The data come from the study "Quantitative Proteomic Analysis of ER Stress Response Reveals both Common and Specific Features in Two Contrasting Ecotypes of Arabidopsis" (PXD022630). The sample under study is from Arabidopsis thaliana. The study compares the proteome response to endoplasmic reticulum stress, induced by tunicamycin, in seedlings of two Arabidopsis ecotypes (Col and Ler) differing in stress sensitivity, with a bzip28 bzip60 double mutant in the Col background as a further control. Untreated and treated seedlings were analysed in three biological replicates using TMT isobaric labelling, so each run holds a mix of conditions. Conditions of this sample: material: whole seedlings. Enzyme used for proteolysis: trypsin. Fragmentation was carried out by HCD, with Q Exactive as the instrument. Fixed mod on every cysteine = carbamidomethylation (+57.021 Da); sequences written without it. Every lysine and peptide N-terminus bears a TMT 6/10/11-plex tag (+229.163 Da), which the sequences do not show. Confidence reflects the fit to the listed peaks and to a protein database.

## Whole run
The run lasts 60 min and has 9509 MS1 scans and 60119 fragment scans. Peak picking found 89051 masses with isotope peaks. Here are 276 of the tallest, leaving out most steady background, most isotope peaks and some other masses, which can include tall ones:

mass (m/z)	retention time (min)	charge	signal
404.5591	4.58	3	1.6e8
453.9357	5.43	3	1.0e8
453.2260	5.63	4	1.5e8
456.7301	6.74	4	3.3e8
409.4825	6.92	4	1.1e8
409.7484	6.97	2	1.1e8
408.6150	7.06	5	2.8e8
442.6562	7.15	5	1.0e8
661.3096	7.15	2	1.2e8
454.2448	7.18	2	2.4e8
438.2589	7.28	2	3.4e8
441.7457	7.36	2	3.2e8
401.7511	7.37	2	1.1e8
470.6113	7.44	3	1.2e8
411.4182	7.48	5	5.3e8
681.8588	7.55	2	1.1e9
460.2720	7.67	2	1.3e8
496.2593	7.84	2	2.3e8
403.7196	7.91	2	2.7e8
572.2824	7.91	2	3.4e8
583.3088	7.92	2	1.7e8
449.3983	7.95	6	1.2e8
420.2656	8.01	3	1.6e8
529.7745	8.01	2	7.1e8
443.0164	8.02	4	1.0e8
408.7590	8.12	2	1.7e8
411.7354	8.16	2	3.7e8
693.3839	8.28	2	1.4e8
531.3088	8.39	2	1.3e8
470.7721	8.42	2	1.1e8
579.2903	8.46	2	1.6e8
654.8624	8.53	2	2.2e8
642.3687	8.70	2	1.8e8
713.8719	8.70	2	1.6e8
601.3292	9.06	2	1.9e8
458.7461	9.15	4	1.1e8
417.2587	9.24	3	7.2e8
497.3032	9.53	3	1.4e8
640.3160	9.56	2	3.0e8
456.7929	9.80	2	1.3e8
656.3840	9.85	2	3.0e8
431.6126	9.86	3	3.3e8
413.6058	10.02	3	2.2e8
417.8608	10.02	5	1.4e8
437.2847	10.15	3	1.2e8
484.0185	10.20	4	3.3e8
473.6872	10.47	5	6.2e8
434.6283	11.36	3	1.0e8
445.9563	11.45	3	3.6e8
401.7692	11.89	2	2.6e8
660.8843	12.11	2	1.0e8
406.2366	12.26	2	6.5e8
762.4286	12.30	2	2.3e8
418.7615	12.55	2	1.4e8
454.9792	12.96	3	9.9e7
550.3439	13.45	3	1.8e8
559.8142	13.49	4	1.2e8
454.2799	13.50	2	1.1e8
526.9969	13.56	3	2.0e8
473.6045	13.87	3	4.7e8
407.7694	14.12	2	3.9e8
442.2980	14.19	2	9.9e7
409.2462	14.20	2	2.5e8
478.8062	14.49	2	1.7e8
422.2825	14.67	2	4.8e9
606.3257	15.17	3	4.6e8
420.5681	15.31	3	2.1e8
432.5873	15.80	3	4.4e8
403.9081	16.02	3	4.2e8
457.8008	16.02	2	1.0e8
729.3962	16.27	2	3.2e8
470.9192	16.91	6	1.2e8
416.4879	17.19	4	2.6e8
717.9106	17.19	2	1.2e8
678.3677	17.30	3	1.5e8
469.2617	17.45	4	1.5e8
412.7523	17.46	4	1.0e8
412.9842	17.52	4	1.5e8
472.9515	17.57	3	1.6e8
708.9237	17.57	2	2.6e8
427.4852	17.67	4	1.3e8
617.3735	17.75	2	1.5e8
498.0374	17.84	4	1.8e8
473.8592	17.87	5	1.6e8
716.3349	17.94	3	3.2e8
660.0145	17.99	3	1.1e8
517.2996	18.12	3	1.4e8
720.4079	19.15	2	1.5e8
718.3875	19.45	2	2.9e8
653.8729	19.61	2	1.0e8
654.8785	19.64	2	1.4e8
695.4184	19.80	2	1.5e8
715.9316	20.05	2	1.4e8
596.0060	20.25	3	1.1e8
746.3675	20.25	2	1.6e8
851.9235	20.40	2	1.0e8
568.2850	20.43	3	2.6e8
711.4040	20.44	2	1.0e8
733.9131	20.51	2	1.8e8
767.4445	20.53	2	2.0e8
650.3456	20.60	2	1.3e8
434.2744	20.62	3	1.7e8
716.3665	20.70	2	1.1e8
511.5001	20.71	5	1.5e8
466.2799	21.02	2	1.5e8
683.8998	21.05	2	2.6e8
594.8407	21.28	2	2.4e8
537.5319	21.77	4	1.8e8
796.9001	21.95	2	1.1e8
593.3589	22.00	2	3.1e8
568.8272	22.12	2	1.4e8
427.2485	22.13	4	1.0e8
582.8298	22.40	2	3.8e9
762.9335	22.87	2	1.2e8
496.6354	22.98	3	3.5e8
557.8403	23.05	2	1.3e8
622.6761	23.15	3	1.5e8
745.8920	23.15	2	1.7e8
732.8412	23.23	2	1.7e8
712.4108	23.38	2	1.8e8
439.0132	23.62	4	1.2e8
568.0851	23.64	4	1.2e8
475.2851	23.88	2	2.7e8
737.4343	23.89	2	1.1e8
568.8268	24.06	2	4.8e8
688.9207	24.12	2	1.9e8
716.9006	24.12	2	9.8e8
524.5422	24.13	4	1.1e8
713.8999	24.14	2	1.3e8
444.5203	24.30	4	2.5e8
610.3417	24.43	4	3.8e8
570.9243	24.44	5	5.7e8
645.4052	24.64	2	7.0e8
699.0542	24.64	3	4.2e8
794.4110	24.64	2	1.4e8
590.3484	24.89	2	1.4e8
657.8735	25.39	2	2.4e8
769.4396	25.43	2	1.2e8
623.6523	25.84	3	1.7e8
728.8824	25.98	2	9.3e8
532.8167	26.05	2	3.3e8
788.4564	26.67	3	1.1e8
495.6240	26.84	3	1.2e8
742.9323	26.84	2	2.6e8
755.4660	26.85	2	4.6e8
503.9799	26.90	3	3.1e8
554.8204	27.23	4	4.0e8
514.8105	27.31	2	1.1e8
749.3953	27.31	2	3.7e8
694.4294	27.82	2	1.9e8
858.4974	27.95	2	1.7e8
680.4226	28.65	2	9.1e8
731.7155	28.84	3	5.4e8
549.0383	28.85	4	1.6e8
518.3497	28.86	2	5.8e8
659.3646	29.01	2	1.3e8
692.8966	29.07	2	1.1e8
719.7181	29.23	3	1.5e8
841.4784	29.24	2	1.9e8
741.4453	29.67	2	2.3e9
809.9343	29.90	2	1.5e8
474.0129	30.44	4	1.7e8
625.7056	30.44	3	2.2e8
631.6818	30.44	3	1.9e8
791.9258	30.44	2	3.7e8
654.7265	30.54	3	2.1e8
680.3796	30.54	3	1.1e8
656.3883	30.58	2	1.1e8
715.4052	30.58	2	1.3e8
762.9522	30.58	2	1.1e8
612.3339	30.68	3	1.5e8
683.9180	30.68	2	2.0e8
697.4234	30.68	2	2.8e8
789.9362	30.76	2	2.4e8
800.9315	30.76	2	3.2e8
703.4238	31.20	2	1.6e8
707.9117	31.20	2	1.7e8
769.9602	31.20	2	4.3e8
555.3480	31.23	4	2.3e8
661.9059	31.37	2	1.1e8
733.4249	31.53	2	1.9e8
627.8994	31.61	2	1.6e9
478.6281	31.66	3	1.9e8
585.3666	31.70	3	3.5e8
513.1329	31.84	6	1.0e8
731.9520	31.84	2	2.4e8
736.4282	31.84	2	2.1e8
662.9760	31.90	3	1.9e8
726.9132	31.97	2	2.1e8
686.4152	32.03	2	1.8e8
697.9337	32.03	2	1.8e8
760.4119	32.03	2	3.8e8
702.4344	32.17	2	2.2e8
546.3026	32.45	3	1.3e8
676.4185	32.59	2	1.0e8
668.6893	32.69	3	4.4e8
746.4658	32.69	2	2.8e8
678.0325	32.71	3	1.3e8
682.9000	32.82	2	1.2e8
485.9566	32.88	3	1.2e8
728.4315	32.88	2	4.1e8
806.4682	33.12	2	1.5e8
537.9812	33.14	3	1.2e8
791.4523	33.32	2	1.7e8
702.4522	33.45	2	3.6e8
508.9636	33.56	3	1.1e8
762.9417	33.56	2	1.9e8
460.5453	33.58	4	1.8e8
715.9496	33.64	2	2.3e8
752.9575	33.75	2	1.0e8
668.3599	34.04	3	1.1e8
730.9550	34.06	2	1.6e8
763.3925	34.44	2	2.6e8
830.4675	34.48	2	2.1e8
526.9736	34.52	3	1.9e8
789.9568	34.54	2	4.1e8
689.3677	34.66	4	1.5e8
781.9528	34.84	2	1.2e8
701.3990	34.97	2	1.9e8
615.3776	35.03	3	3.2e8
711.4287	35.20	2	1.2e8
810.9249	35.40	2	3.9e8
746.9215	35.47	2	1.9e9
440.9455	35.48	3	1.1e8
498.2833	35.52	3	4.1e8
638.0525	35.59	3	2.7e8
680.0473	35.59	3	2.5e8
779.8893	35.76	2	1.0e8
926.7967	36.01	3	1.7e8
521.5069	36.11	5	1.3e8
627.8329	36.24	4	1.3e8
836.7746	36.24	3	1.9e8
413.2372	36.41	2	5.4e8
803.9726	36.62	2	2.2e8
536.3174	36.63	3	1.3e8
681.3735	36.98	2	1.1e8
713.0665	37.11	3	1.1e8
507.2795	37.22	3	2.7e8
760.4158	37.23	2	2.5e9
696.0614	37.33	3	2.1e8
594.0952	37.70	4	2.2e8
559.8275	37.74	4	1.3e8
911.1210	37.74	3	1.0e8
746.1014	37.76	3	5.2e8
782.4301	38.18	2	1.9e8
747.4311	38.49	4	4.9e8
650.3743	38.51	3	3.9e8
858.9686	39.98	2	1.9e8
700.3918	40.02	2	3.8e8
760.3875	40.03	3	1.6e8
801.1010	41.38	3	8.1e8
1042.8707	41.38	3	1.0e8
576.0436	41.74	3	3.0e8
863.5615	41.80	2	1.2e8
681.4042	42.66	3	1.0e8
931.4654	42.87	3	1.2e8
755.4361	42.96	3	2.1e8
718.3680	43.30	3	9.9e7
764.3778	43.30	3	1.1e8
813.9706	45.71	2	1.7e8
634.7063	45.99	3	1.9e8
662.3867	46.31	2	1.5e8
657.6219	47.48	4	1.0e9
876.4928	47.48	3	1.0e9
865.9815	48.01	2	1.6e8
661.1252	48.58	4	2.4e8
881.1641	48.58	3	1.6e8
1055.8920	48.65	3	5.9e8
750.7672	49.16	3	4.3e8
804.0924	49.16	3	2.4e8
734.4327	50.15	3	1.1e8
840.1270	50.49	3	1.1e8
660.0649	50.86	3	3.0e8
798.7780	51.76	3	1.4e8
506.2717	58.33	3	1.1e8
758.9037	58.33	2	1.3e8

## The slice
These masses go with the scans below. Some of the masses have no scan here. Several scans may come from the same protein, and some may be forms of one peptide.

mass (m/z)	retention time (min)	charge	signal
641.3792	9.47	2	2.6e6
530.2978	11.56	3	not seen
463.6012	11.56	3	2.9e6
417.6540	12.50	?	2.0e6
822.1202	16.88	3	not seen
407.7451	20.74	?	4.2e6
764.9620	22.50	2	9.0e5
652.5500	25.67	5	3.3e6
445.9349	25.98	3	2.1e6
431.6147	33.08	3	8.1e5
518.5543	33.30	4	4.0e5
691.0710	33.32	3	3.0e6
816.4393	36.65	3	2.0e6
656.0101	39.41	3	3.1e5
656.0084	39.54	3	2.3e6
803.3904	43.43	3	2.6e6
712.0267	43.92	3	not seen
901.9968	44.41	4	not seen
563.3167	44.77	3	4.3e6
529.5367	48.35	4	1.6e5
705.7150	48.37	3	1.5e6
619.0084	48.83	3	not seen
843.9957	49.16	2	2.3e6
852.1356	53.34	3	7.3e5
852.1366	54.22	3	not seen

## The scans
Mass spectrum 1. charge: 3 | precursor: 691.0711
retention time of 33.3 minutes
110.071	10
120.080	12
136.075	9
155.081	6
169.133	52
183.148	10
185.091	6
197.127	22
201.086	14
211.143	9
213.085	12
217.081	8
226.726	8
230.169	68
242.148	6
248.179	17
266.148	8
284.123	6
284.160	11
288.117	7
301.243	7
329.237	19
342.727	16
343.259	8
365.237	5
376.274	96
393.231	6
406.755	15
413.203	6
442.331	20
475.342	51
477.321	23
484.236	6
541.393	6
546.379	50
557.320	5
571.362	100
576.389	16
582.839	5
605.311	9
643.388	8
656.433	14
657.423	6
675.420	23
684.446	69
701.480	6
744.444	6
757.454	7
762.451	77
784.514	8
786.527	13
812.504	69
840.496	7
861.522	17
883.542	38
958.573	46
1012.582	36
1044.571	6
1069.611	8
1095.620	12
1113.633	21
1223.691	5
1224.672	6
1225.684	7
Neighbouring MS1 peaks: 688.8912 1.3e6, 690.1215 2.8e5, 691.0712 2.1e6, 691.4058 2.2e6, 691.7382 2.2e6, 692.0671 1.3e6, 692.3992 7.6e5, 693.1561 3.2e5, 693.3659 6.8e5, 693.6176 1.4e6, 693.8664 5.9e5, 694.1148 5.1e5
Peptide call: VIEIQAETPVSEAVK
Estimated probability: 0.99
Protein: SNF1-related protein kinase regulatory subunit gamma-1-like (CBSCBS2, Q9CAR3)
Annotation: 169.133 [internal PV-CO] | 197.127 [internal PV] | 201.086 [internal AE] | 217.081 [internal SE] | 230.169 [whole tag] | 242.148 [internal IQ] | 266.148 [internal PVS-H2O] | 284.160 [internal PVS] | 288.117 [internal SEA] | 301.243 [a(1)] | 329.237 [b(1)] | 376.274 [y(1)] | 413.203 [internal PVSE] | 475.342 [y(2)] | 484.236 [internal PVSEA] | 546.379 [y(3)] | 571.362 [b(3)] | 675.420 [y(4)] | 684.446 [b(4)] | 744.444 [y(5)-H2O] | 762.451 [y(5)] | 784.514 [a(5)] | 812.504 [b(5)] | 861.522 [y(6)] | 883.542 [b(6)] | 958.573 [y(7)] | 1012.582 [b(7)] | 1095.620 [b(8)-H2O] | 1113.633 [b(8)]

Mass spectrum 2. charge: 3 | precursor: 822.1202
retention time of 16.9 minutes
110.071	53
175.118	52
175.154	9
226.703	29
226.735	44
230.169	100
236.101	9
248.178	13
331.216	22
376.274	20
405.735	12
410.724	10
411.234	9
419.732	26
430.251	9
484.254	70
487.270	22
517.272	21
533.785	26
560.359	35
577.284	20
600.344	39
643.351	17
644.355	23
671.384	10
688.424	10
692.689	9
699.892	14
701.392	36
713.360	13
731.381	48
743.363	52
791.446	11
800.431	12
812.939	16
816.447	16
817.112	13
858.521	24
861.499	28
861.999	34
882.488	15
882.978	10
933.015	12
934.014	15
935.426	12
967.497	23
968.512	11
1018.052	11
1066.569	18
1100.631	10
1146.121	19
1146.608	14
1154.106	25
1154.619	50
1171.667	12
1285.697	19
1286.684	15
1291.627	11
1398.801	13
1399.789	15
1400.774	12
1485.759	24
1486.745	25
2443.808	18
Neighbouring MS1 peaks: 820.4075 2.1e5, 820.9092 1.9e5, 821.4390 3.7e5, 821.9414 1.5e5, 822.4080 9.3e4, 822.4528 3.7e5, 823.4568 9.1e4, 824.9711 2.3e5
Peptide call: EAGITHEVLNAKPENVER
Estimated probability: 0.99
Protein: Protein translocase subunit SECA1, chloroplastic (SECA1, Q9SYI0)
Annotation: 110.071 [imm(H)] | 175.118 [y(1)] | 230.169 [whole tag] | 331.216 [a(1)] | 410.724 [b(6)-H2O++] | 419.732 [b(6)++] | 430.251 [b(2)] | 484.254 [b(7)++] | 487.270 [b(3)] | 517.272 [y(4)] | 533.785 [b(8)++] | 600.344 [b(4)] | 643.351 [y(9)++] | 699.892 [y(10)++] | 701.392 [b(5)] | 743.363 [y(6)] | 816.447 [prec-NH3+++] | 861.499 [b(12)++] | 861.999 [b(12)++ 13C] | 882.488 [y(13)++] | 882.978 [y(13)++ 13C] | 933.015 [y(14)++] | 967.497 [b(7)] | 968.512 [b(7) 13C] | 1018.052 [y(16)++] | 1066.569 [b(8)] | 1100.631 [y(7)] | 1154.619 [y(8)-NH3] | 1171.667 [y(8)] | 1285.697 [y(9)] | 1286.684 [y(9) 13C] | 1398.801 [y(10)] | 1399.789 [y(10) 13C] | 1400.774 [y(10) 13C2]

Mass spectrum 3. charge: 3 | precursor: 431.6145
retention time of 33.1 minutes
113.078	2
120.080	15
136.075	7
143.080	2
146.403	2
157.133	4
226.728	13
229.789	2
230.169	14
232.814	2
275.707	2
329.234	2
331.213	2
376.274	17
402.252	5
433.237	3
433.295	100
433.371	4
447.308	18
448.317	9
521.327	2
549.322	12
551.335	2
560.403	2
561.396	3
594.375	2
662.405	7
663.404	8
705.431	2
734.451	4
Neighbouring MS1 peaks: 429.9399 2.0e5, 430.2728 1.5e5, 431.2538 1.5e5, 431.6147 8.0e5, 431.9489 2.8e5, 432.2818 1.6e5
Peptide call: TAFLAIAK
Estimated probability: 0.99
Protein: Protein translocase subunit SECA1, chloroplastic (SECA1, Q9SYI0)
Annotation: 120.080 [imm(F)] | 230.169 [whole tag] | 331.213 [b(1)] | 376.274 [y(1)] | 402.252 [b(2)] | 447.308 [y(2)] | 448.317 [y(2) 13C] | 521.327 [a(3)] | 549.322 [b(3)] | 560.403 [y(3)] | 662.405 [b(4)]

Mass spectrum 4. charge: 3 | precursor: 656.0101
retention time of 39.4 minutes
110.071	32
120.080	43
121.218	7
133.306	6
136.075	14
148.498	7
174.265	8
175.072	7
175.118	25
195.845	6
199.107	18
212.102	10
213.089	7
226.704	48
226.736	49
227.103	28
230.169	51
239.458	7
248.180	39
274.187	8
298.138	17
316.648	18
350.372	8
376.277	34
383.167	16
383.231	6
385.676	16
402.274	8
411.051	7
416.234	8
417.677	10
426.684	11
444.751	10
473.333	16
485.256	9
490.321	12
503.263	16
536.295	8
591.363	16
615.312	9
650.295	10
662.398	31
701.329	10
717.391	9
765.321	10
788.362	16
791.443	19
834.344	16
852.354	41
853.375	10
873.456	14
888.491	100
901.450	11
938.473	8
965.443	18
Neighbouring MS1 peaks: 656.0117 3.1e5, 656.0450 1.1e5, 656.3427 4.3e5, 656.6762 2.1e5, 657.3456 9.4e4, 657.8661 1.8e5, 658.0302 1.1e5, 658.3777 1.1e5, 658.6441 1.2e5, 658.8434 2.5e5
Peptide call: GESM[+15.9949]DSLLPEAFAVVR
Estimated probability: 0.99
Protein: Protein translocase subunit SECA1, chloroplastic (SECA1, Q9SYI0)
Annotation: 120.080 [imm(F)] | 175.118 [y(1)] | 230.169 [whole tag] | 274.187 [y(2)] | 298.138 [internal PEA] | 416.234 [b(2)] | 444.751 [y(8)++] | 485.256 [b(3)-H2O] | 503.263 [b(3)] | 591.363 [y(5)] | 615.312 [internal PEAFAV] | 650.295 [b(4)] | 662.398 [y(6)] | 701.329 [b(5)-CH4SO] | 765.321 [b(5)] | 788.362 [b(6)-CH4SO] | 791.443 [y(7)] | 834.344 [b(6)-H2O] | 852.354 [b(6)] | 888.491 [y(8)] | 901.450 [b(7)-CH4SO] | 965.443 [b(7)]

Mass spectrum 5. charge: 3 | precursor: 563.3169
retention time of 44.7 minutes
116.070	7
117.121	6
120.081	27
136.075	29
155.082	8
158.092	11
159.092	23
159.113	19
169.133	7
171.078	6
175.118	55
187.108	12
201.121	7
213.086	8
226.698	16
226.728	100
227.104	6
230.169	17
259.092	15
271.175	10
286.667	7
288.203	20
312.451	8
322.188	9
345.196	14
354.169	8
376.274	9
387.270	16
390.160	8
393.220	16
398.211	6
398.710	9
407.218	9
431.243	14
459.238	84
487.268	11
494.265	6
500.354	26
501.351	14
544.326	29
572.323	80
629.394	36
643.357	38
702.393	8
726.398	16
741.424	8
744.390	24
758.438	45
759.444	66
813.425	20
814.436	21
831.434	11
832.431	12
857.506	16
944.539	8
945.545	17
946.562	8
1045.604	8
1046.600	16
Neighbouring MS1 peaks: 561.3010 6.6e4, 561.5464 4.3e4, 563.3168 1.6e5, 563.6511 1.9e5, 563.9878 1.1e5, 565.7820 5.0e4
Peptide call: DNLATSVEELVLR
Estimated probability: 0.99
Protein: Protein translocase subunit SECA1, chloroplastic (SECA1, Q9SYI0)
Annotation: 158.092 [y(1)-NH3] | 159.113 [internal SV-CO] | 175.118 [y(1)] | 187.108 [internal SV] | 230.169 [whole tag] | 259.092 [internal EE] | 271.175 [y(2)-NH3] | 288.203 [y(2)] | 345.196 [b(1)] | 387.270 [y(3)] | 431.243 [a(2)] | 459.238 [b(2)] | 500.354 [y(4)] | 501.351 [y(4) 13C] | 544.326 [a(3)] | 572.323 [b(3)] | 629.394 [y(5)] | 643.357 [b(4)] | 726.398 [b(5)-H2O] | 758.438 [y(6)] | 813.425 [b(6)-H2O] | 831.434 [b(6)] | 857.506 [y(7)] | 944.539 [y(8)]

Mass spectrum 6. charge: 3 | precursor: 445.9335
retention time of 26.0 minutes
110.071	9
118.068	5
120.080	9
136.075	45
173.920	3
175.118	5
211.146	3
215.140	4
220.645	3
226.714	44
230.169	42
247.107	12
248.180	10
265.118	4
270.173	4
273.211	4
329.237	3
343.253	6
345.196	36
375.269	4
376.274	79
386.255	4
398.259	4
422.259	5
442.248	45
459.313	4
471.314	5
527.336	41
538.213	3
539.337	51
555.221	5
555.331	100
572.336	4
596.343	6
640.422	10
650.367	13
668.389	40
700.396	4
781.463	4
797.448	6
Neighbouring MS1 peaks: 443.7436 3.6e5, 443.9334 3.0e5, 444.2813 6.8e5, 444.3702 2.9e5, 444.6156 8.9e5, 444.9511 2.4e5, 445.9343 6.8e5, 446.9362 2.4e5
Peptide call: DPLIEYK
Estimated probability: 0.99
Protein: Protein translocase subunit SECA1, chloroplastic (SECA1, Q9SYI0)
Annotation: 136.075 [imm(Y)] | 211.146 [internal PL] | 230.169 [whole tag] | 270.173 [y(2)++] | 345.196 [b(1)] | 376.274 [y(1)] | 442.248 [b(2)] | 527.336 [a(3)] | 539.337 [y(2)] | 555.331 [b(3)] | 650.367 [y(3)-H2O] | 668.389 [prec++] | 781.463 [y(4)]

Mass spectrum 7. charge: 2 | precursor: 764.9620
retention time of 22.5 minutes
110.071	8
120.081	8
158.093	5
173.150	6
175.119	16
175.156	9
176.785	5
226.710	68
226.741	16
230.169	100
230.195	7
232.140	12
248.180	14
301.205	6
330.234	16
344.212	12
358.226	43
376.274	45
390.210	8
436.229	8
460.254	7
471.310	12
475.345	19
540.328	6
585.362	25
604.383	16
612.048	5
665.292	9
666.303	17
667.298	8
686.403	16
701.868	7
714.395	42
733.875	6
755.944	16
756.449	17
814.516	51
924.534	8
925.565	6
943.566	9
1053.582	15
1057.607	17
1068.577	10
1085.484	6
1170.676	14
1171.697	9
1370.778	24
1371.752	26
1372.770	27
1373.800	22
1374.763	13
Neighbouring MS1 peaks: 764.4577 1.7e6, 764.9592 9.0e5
Peptide call: QLNEPIEVK via the M+1 peak
Estimated probability: 0.99
Protein: Protein PIGMENT DEFECTIVE 338, chloroplastic (PDE338, Q9M9H4)
Annotation: 230.169 [whole tag] | 330.234 [a(1)] | 358.226 [b(1)] | 376.274 [y(1)] | 471.310 [b(2)] | 475.345 [y(2)] | 585.362 [b(3)] | 604.383 [y(3)] | 686.403 [a(4)] | 714.395 [b(4)] | 755.944 [prec-NH3++] | 756.449 [prec-NH3++ 13C] | 814.516 [y(5)] | 924.534 [b(6)] | 925.565 [y(6)-H2O] | 943.566 [y(6)] | 1053.582 [b(7)] | 1057.607 [y(7)] | 1170.676 [y(8)] | 1171.697 [y(8) 13C]

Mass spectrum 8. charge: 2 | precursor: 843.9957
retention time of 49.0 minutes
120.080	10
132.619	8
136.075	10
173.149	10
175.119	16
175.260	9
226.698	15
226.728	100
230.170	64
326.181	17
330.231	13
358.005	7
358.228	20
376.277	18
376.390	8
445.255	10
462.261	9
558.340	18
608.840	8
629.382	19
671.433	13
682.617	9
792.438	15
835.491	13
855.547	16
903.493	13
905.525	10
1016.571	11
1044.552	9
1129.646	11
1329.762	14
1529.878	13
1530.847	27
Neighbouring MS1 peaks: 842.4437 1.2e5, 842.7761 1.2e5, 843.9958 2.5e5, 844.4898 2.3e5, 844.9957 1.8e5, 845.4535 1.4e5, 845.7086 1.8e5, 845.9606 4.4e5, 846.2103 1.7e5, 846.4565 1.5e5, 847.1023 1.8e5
Peptide call: QSILLALQELSSR
Estimated probability: 0.99
Protein: DExH-box ATP-dependent RNA helicase DExH10 (HEN2, Q9ZVW2)
Annotation: 175.119 [y(1)] | 230.170 [whole tag] | 330.231 [a(1)] | 358.228 [b(1)] | 445.255 [b(2)] | 462.261 [y(4)] | 558.340 [b(3)] | 671.433 [b(4)] | 835.491 [prec-NH3++] | 855.547 [b(6)] | 903.493 [y(8)] | 1016.571 [y(9)] | 1129.646 [y(10)] | 1329.762 [y(12)]

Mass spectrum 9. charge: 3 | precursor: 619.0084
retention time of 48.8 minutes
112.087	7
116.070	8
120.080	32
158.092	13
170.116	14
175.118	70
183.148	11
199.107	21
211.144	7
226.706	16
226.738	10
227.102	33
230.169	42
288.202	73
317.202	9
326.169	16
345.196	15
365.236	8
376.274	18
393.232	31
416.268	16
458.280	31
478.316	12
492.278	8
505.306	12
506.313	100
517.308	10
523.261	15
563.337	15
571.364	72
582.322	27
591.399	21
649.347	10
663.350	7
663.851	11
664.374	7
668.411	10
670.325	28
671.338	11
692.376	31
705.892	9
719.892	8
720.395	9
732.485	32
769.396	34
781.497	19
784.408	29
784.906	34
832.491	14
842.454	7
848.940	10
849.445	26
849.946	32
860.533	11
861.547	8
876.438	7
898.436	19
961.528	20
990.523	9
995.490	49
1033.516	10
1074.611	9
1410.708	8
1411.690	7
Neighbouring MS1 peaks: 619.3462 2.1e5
Peptide call: YLLLQPEVFSNFR
Estimated probability: 0.90
Protein: SNF1-related protein kinase regulatory subunit gamma-1-like (CBSCBS2, Q9CAR3)
Annotation: 112.087 [imm(R-NH3)] | 120.080 [imm(F)] | 158.092 [y(1)-NH3] | 175.118 [y(1)] | 230.169 [whole tag] | 326.169 [internal PEV] | 365.236 [a(1)] | 393.232 [b(1)] | 478.316 [a(2)] | 506.313 [b(2)] | 523.261 [y(4)] | 591.399 [a(3)] | 670.325 [y(5)] | 671.338 [y(5) 13C] | 732.485 [b(4)] | 769.396 [y(6)] | 860.533 [b(5)] | 861.547 [b(5) 13C] | 898.436 [y(7)] | 995.490 [y(8)]

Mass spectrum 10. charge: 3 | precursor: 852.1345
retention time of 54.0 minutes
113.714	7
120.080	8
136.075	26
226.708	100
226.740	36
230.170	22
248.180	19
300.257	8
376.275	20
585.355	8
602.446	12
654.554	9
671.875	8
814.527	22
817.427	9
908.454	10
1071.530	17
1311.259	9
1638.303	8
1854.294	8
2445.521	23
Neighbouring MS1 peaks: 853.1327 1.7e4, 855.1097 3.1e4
Peptide call: VQQYCYLLNDLTPDLLK
Estimated probability: 0.90
Protein: Protein translocase subunit SECA1, chloroplastic (SECA1, Q9SYI0)
Annotation: 136.075 [imm(Y)] | 230.170 [whole tag] | 376.275 [y(1)] | 585.355 [b(3)] | 602.446 [y(3)] | 814.527 [y(5)] | 908.454 [b(5)] | 1071.530 [b(6)]

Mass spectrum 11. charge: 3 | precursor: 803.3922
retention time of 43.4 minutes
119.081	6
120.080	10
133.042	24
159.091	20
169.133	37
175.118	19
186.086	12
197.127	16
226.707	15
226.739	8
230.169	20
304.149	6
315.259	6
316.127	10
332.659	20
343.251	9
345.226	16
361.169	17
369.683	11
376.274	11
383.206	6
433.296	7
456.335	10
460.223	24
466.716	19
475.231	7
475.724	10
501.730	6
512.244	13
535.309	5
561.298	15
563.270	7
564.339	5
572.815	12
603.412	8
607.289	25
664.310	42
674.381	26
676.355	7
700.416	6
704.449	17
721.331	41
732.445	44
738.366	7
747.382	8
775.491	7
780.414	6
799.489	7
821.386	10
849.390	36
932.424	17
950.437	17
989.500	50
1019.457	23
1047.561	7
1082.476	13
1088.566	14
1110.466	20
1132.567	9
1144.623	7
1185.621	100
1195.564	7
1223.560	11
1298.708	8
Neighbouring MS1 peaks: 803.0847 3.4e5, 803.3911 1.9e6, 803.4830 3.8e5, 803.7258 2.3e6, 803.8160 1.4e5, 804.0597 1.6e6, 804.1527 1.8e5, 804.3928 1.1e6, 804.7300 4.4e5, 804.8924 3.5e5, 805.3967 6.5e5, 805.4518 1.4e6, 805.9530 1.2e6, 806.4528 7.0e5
Peptide call: DDFGGQTCLPVWELSEGIR
Estimated probability: 0.99
Protein: Phosphoinositide phospholipase C 2 (PLC2, Q39033)
Annotation: 120.080 [imm(F)] | 133.042 [imm(C(cam))] | 159.091 [imm(W)] | 169.133 [internal PV-CO] | 175.118 [y(1)] | 186.086 [internal GQ] | 197.127 [internal PV] | 230.169 [whole tag] | 316.127 [internal WE] | 345.226 [y(3)] | 383.206 [internal PVW] | 460.223 [b(2)] | 512.244 [internal PVWE] | 561.298 [y(5)] | 607.289 [b(3)] | 664.310 [b(4)] | 674.381 [y(6)] | 721.331 [b(5)] | 821.386 [a(6)] | 849.390 [b(6)] | 932.424 [b(7)-H2O] | 950.437 [b(7)] | 989.500 [y(8)] | 1082.476 [a(8)] | 1088.566 [y(9)] | 1110.466 [b(8)] | 1185.621 [y(10)] | 1195.564 [a(9)] | 1223.560 [b(9)] | 1298.708 [y(11)]

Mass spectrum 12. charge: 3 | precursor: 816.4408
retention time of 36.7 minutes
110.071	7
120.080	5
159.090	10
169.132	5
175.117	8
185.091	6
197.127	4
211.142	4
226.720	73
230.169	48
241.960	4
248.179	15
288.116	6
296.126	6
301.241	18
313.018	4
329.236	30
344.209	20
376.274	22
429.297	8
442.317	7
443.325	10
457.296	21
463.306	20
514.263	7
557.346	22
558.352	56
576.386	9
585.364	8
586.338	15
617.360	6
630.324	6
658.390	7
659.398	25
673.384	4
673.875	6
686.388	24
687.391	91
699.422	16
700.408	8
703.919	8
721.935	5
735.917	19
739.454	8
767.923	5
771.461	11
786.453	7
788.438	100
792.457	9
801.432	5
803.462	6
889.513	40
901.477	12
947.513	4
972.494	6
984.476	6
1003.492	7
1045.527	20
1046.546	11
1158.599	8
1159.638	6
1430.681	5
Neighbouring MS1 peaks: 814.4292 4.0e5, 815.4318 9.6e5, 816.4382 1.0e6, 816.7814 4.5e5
Peptide call: NLEISDSGLTGEIPSEISK
Estimated probability: 0.99
Protein: Receptor-like protein kinase 7 (RLK7, F4I2N7)
Annotation: 230.169 [whole tag] | 288.116 [internal TGE] | 344.209 [b(1)] | 376.274 [y(1)] | 429.297 [a(2)] | 457.296 [b(2)] | 463.306 [y(2)] | 558.352 [a(3)] | 576.386 [y(3)] | 586.338 [b(3)] | 699.422 [b(4)] | 786.453 [b(5)] | 792.457 [y(5)] | 889.513 [y(6)] | 901.477 [b(6)] | 1045.527 [b(8)] | 1046.546 [b(8) 13C] | 1158.599 [b(9)]

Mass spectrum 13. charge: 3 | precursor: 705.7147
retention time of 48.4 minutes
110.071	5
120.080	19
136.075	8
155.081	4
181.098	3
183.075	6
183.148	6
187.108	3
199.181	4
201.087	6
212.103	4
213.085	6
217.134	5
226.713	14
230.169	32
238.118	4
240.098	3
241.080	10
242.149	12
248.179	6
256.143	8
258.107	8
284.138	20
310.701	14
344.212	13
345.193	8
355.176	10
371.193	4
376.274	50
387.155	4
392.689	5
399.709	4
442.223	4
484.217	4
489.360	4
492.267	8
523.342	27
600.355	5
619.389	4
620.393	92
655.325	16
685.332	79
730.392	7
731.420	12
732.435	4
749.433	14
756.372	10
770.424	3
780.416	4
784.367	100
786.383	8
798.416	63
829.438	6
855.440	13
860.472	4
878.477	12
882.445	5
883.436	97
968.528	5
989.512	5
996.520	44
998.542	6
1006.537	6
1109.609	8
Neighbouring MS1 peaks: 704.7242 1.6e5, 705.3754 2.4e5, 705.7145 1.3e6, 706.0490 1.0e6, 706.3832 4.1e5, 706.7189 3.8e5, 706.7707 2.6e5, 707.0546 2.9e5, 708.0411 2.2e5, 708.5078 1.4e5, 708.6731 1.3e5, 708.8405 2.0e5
Peptide call: DFYEVILQEEPFK
Estimated probability: 0.99
Protein: SNF1-related protein kinase regulatory subunit gamma-1-like (CBSCBS2, Q9CAR3)
Annotation: 120.080 [imm(F)] | 136.075 [imm(Y)] | 230.169 [whole tag] | 240.098 [internal QE-H2O] | 242.149 [internal LQ] | 258.107 [internal QE] | 310.701 [y(3)++] | 345.193 [b(1)] | 371.193 [internal LQE] | 376.274 [y(1)] | 387.155 [internal QEE] | 492.267 [b(2)] | 523.342 [y(2)] | 620.393 [y(3)] | 655.325 [b(3)] | 731.420 [y(4)-H2O] | 732.435 [y(4)-H2O 13C] | 749.433 [y(4)] | 756.372 [a(4)] | 784.367 [b(4)] | 855.440 [a(5)] | 860.472 [y(5)-H2O] | 878.477 [y(5)] | 883.436 [b(5)] | 968.528 [a(6)] | 989.512 [y(6)-NH3] | 996.520 [b(6)] | 1006.537 [y(6)] | 1109.609 [b(7)]

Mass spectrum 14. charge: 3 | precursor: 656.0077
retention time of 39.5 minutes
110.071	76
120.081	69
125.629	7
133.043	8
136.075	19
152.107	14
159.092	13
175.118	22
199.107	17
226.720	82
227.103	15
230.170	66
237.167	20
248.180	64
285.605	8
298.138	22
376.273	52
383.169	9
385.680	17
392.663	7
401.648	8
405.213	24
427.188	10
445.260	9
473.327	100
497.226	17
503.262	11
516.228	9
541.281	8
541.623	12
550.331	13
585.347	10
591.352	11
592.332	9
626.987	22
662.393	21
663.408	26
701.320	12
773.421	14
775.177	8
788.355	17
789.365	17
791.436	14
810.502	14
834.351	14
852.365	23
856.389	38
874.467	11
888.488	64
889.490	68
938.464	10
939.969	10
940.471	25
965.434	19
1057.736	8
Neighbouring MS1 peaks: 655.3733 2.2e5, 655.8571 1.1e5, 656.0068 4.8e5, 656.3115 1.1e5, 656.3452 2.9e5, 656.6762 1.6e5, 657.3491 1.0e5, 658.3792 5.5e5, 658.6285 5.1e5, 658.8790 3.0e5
Same precursor as scan 4 and at about the same time. The peaks in common include scan 4's b(3), b(6), b(7), y(1), y(5), y(6), y(7) and y(8).
Peptide call: GESM[+15.9949]DSLLPEAFAVVR
Estimated probability: 0.99
Protein: Protein translocase subunit SECA1, chloroplastic (SECA1, Q9SYI0)
Annotation: 120.081 [imm(F)] | 175.118 [y(1)] | 230.170 [whole tag] | 298.138 [internal PEA] | 503.262 [b(3)] | 591.352 [y(5)] | 592.332 [y(11)-H2O++] | 662.393 [y(6)] | 701.320 [b(5)-CH4SO] | 773.421 [y(7)-H2O] | 788.355 [b(6)-CH4SO] | 791.436 [y(7)] | 834.351 [b(6)-H2O] | 852.365 [b(6)] | 888.488 [y(8)] | 889.490 [y(8) 13C] | 965.434 [b(7)]

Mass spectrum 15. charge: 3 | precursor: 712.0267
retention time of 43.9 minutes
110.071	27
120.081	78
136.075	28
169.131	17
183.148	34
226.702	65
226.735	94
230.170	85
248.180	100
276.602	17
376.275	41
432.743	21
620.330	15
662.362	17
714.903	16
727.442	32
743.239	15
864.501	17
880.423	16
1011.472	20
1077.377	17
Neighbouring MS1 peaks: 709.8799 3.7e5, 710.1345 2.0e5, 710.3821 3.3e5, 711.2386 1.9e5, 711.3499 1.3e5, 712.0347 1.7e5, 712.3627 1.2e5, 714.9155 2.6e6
Peptide call: unknown

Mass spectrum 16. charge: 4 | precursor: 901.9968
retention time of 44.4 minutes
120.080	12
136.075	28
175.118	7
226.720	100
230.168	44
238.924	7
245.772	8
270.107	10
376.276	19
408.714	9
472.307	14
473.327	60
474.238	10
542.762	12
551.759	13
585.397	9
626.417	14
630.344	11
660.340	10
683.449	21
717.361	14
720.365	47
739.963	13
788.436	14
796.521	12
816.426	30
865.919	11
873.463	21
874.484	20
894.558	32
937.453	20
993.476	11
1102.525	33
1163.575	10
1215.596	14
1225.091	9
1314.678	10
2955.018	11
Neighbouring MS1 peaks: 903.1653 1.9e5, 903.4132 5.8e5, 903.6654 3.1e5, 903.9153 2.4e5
Peptide call: EDVSGVGNGGIVAEEEIELLNKPNPLPK
Estimated probability: 0.90
Protein: Protein PIGMENT DEFECTIVE 338, chloroplastic (PDE338, Q9M9H4)
Annotation: 230.168 [whole tag] | 376.276 [y(1)] | 473.327 [y(2)] | 474.238 [b(2)] | 585.397 [internal LNK] | 626.417 [y(7)++] | 660.340 [b(4)] | 683.449 [y(4)] | 717.361 [b(5)] | 739.963 [y(9)++] | 788.436 [a(6)] | 796.521 [y(10)++] | 816.426 [b(6)] | 873.463 [b(7)] | 894.558 [y(6)]

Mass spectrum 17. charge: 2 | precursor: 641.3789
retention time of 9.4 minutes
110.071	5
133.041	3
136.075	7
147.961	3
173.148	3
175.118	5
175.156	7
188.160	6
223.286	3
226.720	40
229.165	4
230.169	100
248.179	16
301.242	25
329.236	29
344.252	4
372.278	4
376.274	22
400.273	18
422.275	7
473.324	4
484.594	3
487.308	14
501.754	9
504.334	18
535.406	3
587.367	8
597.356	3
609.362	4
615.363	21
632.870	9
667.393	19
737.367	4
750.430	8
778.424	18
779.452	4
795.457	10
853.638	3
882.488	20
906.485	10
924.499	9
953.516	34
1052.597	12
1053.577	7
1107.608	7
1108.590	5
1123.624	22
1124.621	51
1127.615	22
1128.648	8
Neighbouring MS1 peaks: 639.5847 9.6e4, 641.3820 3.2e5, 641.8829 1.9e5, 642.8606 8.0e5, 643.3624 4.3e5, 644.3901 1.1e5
Peptide call: VASQYQK
Estimated probability: 0.99
Protein: Uncharacterized protein AT4g30990 (F6I18.100, O65551)
Annotation: 136.075 [imm(Y)] | 230.169 [whole tag] | 301.242 [a(1)] | 329.236 [b(1)] | 372.278 [a(2)] | 376.274 [y(1)] | 400.273 [b(2)] | 487.308 [b(3)] | 504.334 [y(2)] | 587.367 [a(4)] | 597.356 [b(4)-H2O] | 615.363 [b(4)] | 632.870 [prec-NH3++] | 667.393 [y(3)] | 750.430 [a(5)] | 778.424 [b(5)] | 795.457 [y(4)] | 882.488 [y(5)] | 906.485 [b(6)] | 953.516 [y(6)]

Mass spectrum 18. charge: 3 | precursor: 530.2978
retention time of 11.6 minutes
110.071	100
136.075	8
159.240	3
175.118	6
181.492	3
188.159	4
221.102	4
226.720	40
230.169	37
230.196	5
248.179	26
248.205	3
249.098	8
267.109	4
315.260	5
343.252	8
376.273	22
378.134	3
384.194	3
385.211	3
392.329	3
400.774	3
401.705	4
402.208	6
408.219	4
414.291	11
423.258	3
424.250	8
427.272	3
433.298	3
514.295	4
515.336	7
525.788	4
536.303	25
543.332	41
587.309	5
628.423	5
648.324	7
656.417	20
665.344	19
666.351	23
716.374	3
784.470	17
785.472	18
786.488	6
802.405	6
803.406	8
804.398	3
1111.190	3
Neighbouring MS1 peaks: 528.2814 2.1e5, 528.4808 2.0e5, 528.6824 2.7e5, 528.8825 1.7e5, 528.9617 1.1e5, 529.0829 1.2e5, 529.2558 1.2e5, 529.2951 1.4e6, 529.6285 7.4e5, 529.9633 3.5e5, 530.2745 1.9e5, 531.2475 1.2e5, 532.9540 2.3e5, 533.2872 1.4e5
Peptide call: IAEIQHECK via the M+3 peak
Estimated probability: 0.99
Protein: DExH-box ATP-dependent RNA helicase DExH10 (HEN2, Q9ZVW2)
Annotation: 110.071 [imm(H)] | 230.169 [whole tag] | 249.098 [internal HE-H2O] | 267.109 [internal HE] | 315.260 [a(1)] | 343.252 [b(1)] | 376.273 [y(1)] | 401.705 [y(4)++] | 402.208 [y(4)++ 13C] | 414.291 [b(2)] | 515.336 [a(3)] | 525.788 [b(7)++] | 536.303 [y(2)] | 543.332 [b(3)] | 628.423 [a(4)] | 648.324 [y(3)-NH3] | 656.417 [b(4)] | 665.344 [y(3)] | 666.351 [y(3) 13C] | 784.470 [b(5)] | 785.472 [b(5) 13C] | 786.488 [b(5) 13C2] | 802.405 [y(4)] | 803.406 [y(4) 13C] | 804.398 [y(4) 13C2]

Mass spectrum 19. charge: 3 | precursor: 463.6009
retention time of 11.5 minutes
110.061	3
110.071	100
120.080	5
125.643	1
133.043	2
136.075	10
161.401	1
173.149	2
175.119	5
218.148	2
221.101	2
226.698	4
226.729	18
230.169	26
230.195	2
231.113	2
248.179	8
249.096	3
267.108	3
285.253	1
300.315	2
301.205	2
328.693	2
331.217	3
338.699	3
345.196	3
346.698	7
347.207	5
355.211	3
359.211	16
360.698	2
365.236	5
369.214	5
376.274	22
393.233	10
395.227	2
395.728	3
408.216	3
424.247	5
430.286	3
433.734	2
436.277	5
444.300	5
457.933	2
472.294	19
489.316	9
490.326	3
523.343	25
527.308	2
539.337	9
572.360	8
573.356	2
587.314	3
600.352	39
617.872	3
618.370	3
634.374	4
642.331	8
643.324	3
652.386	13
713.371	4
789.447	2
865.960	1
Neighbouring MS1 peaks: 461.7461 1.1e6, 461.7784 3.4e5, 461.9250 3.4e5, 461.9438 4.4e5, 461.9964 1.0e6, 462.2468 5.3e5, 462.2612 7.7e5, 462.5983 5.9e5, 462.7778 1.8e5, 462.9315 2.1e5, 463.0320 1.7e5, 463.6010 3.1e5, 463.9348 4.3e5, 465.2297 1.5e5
Peptide call: ELQHEFK
Estimated probability: 0.99
Protein: DExH-box ATP-dependent RNA helicase DExH10 (HEN2, Q9ZVW2)
Annotation: 110.071 [imm(H)] | 120.080 [imm(F)] | 230.169 [whole tag] | 249.096 [internal HE-H2O] | 267.108 [internal HE] | 331.217 [a(1)] | 359.211 [b(1)] | 360.698 [b(4)-NH3++] | 369.214 [b(4)++] | 376.274 [y(1)] | 395.227 [y(4)++] | 433.734 [b(5)++] | 444.300 [a(2)] | 457.933 [prec-NH3+++] | 472.294 [b(2)] | 523.343 [y(2)] | 572.360 [a(3)] | 573.356 [a(3) 13C] | 600.352 [b(3)] | 634.374 [y(3)-H2O] | 652.386 [y(3)] | 789.447 [y(4)]

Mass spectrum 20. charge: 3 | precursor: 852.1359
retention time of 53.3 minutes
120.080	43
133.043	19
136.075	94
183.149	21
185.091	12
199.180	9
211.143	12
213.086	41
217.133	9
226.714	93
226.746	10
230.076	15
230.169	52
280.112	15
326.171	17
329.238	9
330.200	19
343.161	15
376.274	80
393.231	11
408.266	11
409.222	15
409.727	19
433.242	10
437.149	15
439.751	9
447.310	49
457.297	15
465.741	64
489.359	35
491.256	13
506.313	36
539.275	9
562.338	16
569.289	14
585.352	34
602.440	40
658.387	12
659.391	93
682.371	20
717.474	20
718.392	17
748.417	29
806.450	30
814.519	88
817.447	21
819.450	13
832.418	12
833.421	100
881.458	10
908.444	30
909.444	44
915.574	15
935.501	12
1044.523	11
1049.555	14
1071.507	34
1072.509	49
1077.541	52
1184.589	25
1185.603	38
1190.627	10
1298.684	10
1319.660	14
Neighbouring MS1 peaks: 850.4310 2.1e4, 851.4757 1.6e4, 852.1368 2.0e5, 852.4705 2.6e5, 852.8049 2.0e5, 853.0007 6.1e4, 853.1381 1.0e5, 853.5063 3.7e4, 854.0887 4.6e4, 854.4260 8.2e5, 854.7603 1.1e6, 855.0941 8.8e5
The same precursor as scan 10. Recurring here: scan 10's b(3), b(5), b(6), y(1), y(3) and y(5).
Peptide call: VQQYCYLLNDLTPDLLK
Estimated probability: 0.99
Protein: Protein translocase subunit SECA1, chloroplastic (SECA1, Q9SYI0)
Annotation: 133.043 [imm(C(cam))] | 136.075 [imm(Y)] | 230.169 [whole tag] | 326.171 [internal PDL] | 329.238 [b(1)] | 343.161 [internal LND] | 376.274 [y(1)] | 457.297 [b(2)] | 489.359 [y(2)] | 506.313 [y(7)-NH3++] | 585.352 [b(3)] | 602.440 [y(3)] | 717.474 [y(4)] | 748.417 [b(4)] | 814.519 [y(5)] | 908.444 [b(5)] | 915.574 [y(6)] | 1049.555 [y(15)++] | 1071.507 [b(6)] | 1184.589 [b(7)]

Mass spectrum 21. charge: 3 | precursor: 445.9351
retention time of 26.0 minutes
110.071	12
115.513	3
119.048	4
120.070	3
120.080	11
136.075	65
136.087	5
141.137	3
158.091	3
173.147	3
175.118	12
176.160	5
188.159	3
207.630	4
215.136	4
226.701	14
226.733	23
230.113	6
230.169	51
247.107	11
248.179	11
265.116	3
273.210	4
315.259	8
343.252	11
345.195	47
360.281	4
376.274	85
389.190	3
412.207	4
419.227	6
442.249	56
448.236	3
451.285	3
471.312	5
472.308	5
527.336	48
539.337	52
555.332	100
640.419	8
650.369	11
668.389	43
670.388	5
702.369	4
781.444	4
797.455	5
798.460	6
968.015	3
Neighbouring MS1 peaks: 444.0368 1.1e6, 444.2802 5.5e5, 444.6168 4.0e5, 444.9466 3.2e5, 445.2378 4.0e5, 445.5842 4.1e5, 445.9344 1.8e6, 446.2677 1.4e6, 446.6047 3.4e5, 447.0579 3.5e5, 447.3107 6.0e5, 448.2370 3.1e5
Same precursor as scan 6 and at about the same time. Recurring here: that scan's b(1), b(2), b(3), y(1) and y(2).
Peptide call: DPLIEYK
Estimated probability: 0.99
Protein: Protein translocase subunit SECA1, chloroplastic (SECA1, Q9SYI0)
Annotation: 136.075 [imm(Y)] | 230.169 [whole tag] | 345.195 [b(1)] | 376.274 [y(1)] | 442.249 [b(2)] | 527.336 [a(3)] | 539.337 [y(2)] | 555.332 [b(3)] | 650.369 [y(3)-H2O] | 668.389 [prec++] | 797.455 [b(5)]

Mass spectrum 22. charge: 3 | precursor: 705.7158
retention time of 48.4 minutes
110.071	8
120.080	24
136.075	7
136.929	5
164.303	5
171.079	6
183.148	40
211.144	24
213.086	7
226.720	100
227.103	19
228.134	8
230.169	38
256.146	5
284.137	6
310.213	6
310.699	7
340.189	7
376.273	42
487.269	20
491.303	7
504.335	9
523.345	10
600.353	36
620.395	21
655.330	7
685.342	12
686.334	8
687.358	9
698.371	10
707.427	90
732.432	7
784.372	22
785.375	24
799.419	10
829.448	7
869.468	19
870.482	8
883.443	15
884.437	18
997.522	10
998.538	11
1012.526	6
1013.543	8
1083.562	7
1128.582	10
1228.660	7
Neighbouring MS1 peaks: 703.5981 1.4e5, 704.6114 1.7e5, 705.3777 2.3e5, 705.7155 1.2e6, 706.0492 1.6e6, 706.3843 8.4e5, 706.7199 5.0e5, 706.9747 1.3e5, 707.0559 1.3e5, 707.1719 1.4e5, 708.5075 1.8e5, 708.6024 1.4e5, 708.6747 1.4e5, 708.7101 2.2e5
Same precursor as scan 13 and at about the same time. Shared peaks include that scan's b(3), b(4), b(5), y(1), y(2), y(3) and y(3)++.
Peptide call: DFYEVILQEEPFK
Estimated probability: 0.99
Protein: SNF1-related protein kinase regulatory subunit gamma-1-like (CBSCBS2, Q9CAR3)
Annotation: 120.080 [imm(F)] | 136.075 [imm(Y)] | 230.169 [whole tag] | 310.699 [y(3)++] | 376.273 [y(1)] | 523.345 [y(2)] | 620.395 [y(3)] | 655.330 [b(3)] | 784.372 [b(4)] | 883.443 [b(5)]

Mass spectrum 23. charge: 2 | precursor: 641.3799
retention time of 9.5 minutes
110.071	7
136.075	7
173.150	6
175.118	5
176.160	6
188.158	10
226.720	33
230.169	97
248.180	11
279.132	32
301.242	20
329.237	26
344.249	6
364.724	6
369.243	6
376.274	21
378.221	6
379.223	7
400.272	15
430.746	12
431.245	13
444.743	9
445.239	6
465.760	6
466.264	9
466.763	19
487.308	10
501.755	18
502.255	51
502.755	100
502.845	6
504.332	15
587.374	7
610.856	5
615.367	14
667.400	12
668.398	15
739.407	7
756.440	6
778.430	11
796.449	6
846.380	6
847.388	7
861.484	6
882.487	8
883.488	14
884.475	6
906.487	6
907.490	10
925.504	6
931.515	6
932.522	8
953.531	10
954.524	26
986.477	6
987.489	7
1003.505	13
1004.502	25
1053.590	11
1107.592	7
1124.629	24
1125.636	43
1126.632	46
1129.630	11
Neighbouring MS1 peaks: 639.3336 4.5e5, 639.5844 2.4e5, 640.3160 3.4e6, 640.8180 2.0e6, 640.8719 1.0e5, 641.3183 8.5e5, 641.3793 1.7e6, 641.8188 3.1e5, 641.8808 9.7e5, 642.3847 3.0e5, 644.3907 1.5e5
Same precursor as scan 17 and at about the same time. Shared peaks include that scan's b(4), b(5), b(6), y(1), y(2), y(3), y(5) and y(6).
Peptide call: VASQYQK
Estimated probability: 0.99
Protein: Uncharacterized protein AT4g30990 (F6I18.100, O65551)
Annotation: 136.075 [imm(Y)] | 230.169 [whole tag] | 301.242 [a(1)] | 329.237 [b(1)] | 376.274 [y(1)] | 400.272 [b(2)] | 487.308 [b(3)] | 504.332 [y(2)] | 587.374 [a(4)] | 615.367 [b(4)] | 667.400 [y(3)] | 778.430 [b(5)] | 882.487 [y(5)] | 906.487 [b(6)] | 953.531 [y(6)]

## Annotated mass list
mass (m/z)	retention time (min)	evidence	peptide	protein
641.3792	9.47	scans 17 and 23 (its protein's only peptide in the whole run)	VASQYQK	F6I18.100 (rests on one peptide)
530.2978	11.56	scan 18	IAEIQHECK via the M+3 peak	HEN2
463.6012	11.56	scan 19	ELQHEFK	HEN2
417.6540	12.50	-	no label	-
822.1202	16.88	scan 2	EAGITHEVLNAKPENVER	SECA1
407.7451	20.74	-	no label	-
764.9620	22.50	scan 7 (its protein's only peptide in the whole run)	QLNEPIEVK via the M+1 peak	PDE338 (rests on one peptide)
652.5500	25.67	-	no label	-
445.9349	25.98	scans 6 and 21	DPLIEYK	SECA1
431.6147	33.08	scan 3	TAFLAIAK	SECA1
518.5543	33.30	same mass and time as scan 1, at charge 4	VIEIQAETPVSEAVK	CBSCBS2
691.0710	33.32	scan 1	VIEIQAETPVSEAVK	CBSCBS2
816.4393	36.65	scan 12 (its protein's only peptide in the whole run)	NLEISDSGLTGEIPSEISK	RLK7 (rests on one peptide)
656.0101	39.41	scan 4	GESM[+15.9949]DSLLPEAFAVVR	SECA1
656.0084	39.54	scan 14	GESM[+15.9949]DSLLPEAFAVVR	SECA1
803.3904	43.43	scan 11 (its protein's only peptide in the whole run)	DDFGGQTCLPVWELSEGIR	PLC2 (rests on one peptide)
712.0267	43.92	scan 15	no label	-
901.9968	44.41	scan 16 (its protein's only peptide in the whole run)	EDVSGVGNGGIVAEEEIELLNKPNPLPK	PDE338 (rests on one peptide)
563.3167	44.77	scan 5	DNLATSVEELVLR	SECA1
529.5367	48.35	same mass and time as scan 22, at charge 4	DFYEVILQEEPFK	CBSCBS2
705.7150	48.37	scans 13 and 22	DFYEVILQEEPFK	CBSCBS2
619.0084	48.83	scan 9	YLLLQPEVFSNFR	CBSCBS2
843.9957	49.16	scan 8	QSILLALQELSSR	HEN2
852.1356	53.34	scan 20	VQQYCYLLNDLTPDLLK	SECA1
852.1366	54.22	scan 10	VQQYCYLLNDLTPDLLK	SECA1

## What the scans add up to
- Scans 1, 9, 13 and 22: 3 peptides of SNF1-related protein kinase regulatory subunit gamma-1-like (CBSCBS2, Q9CAR3). These scans cover residues 60-74, 192-204 and 342-354 of its 447 residues.
- Scans 2, 3, 4, 5, 6, 10, 14, 20 and 21: 6 peptides of Protein translocase subunit SECA1, chloroplastic (SECA1, Q9SYI0). These scans cover residues 131-146, 263-275, 526-543, 675-682, 856-872 and 947-953 of its 1022 residues.
- Scans 7 and 16: 2 peptides of Protein PIGMENT DEFECTIVE 338, chloroplastic (PDE338, Q9M9H4). These scans cover residues 79-106 and 281-289 of its 500 residues.
- Scans 8, 18 and 19: 3 peptides of DExH-box ATP-dependent RNA helicase DExH10 (HEN2, Q9ZVW2). These scans cover residues 143-149, 710-722 and 894-902 of its 995 residues.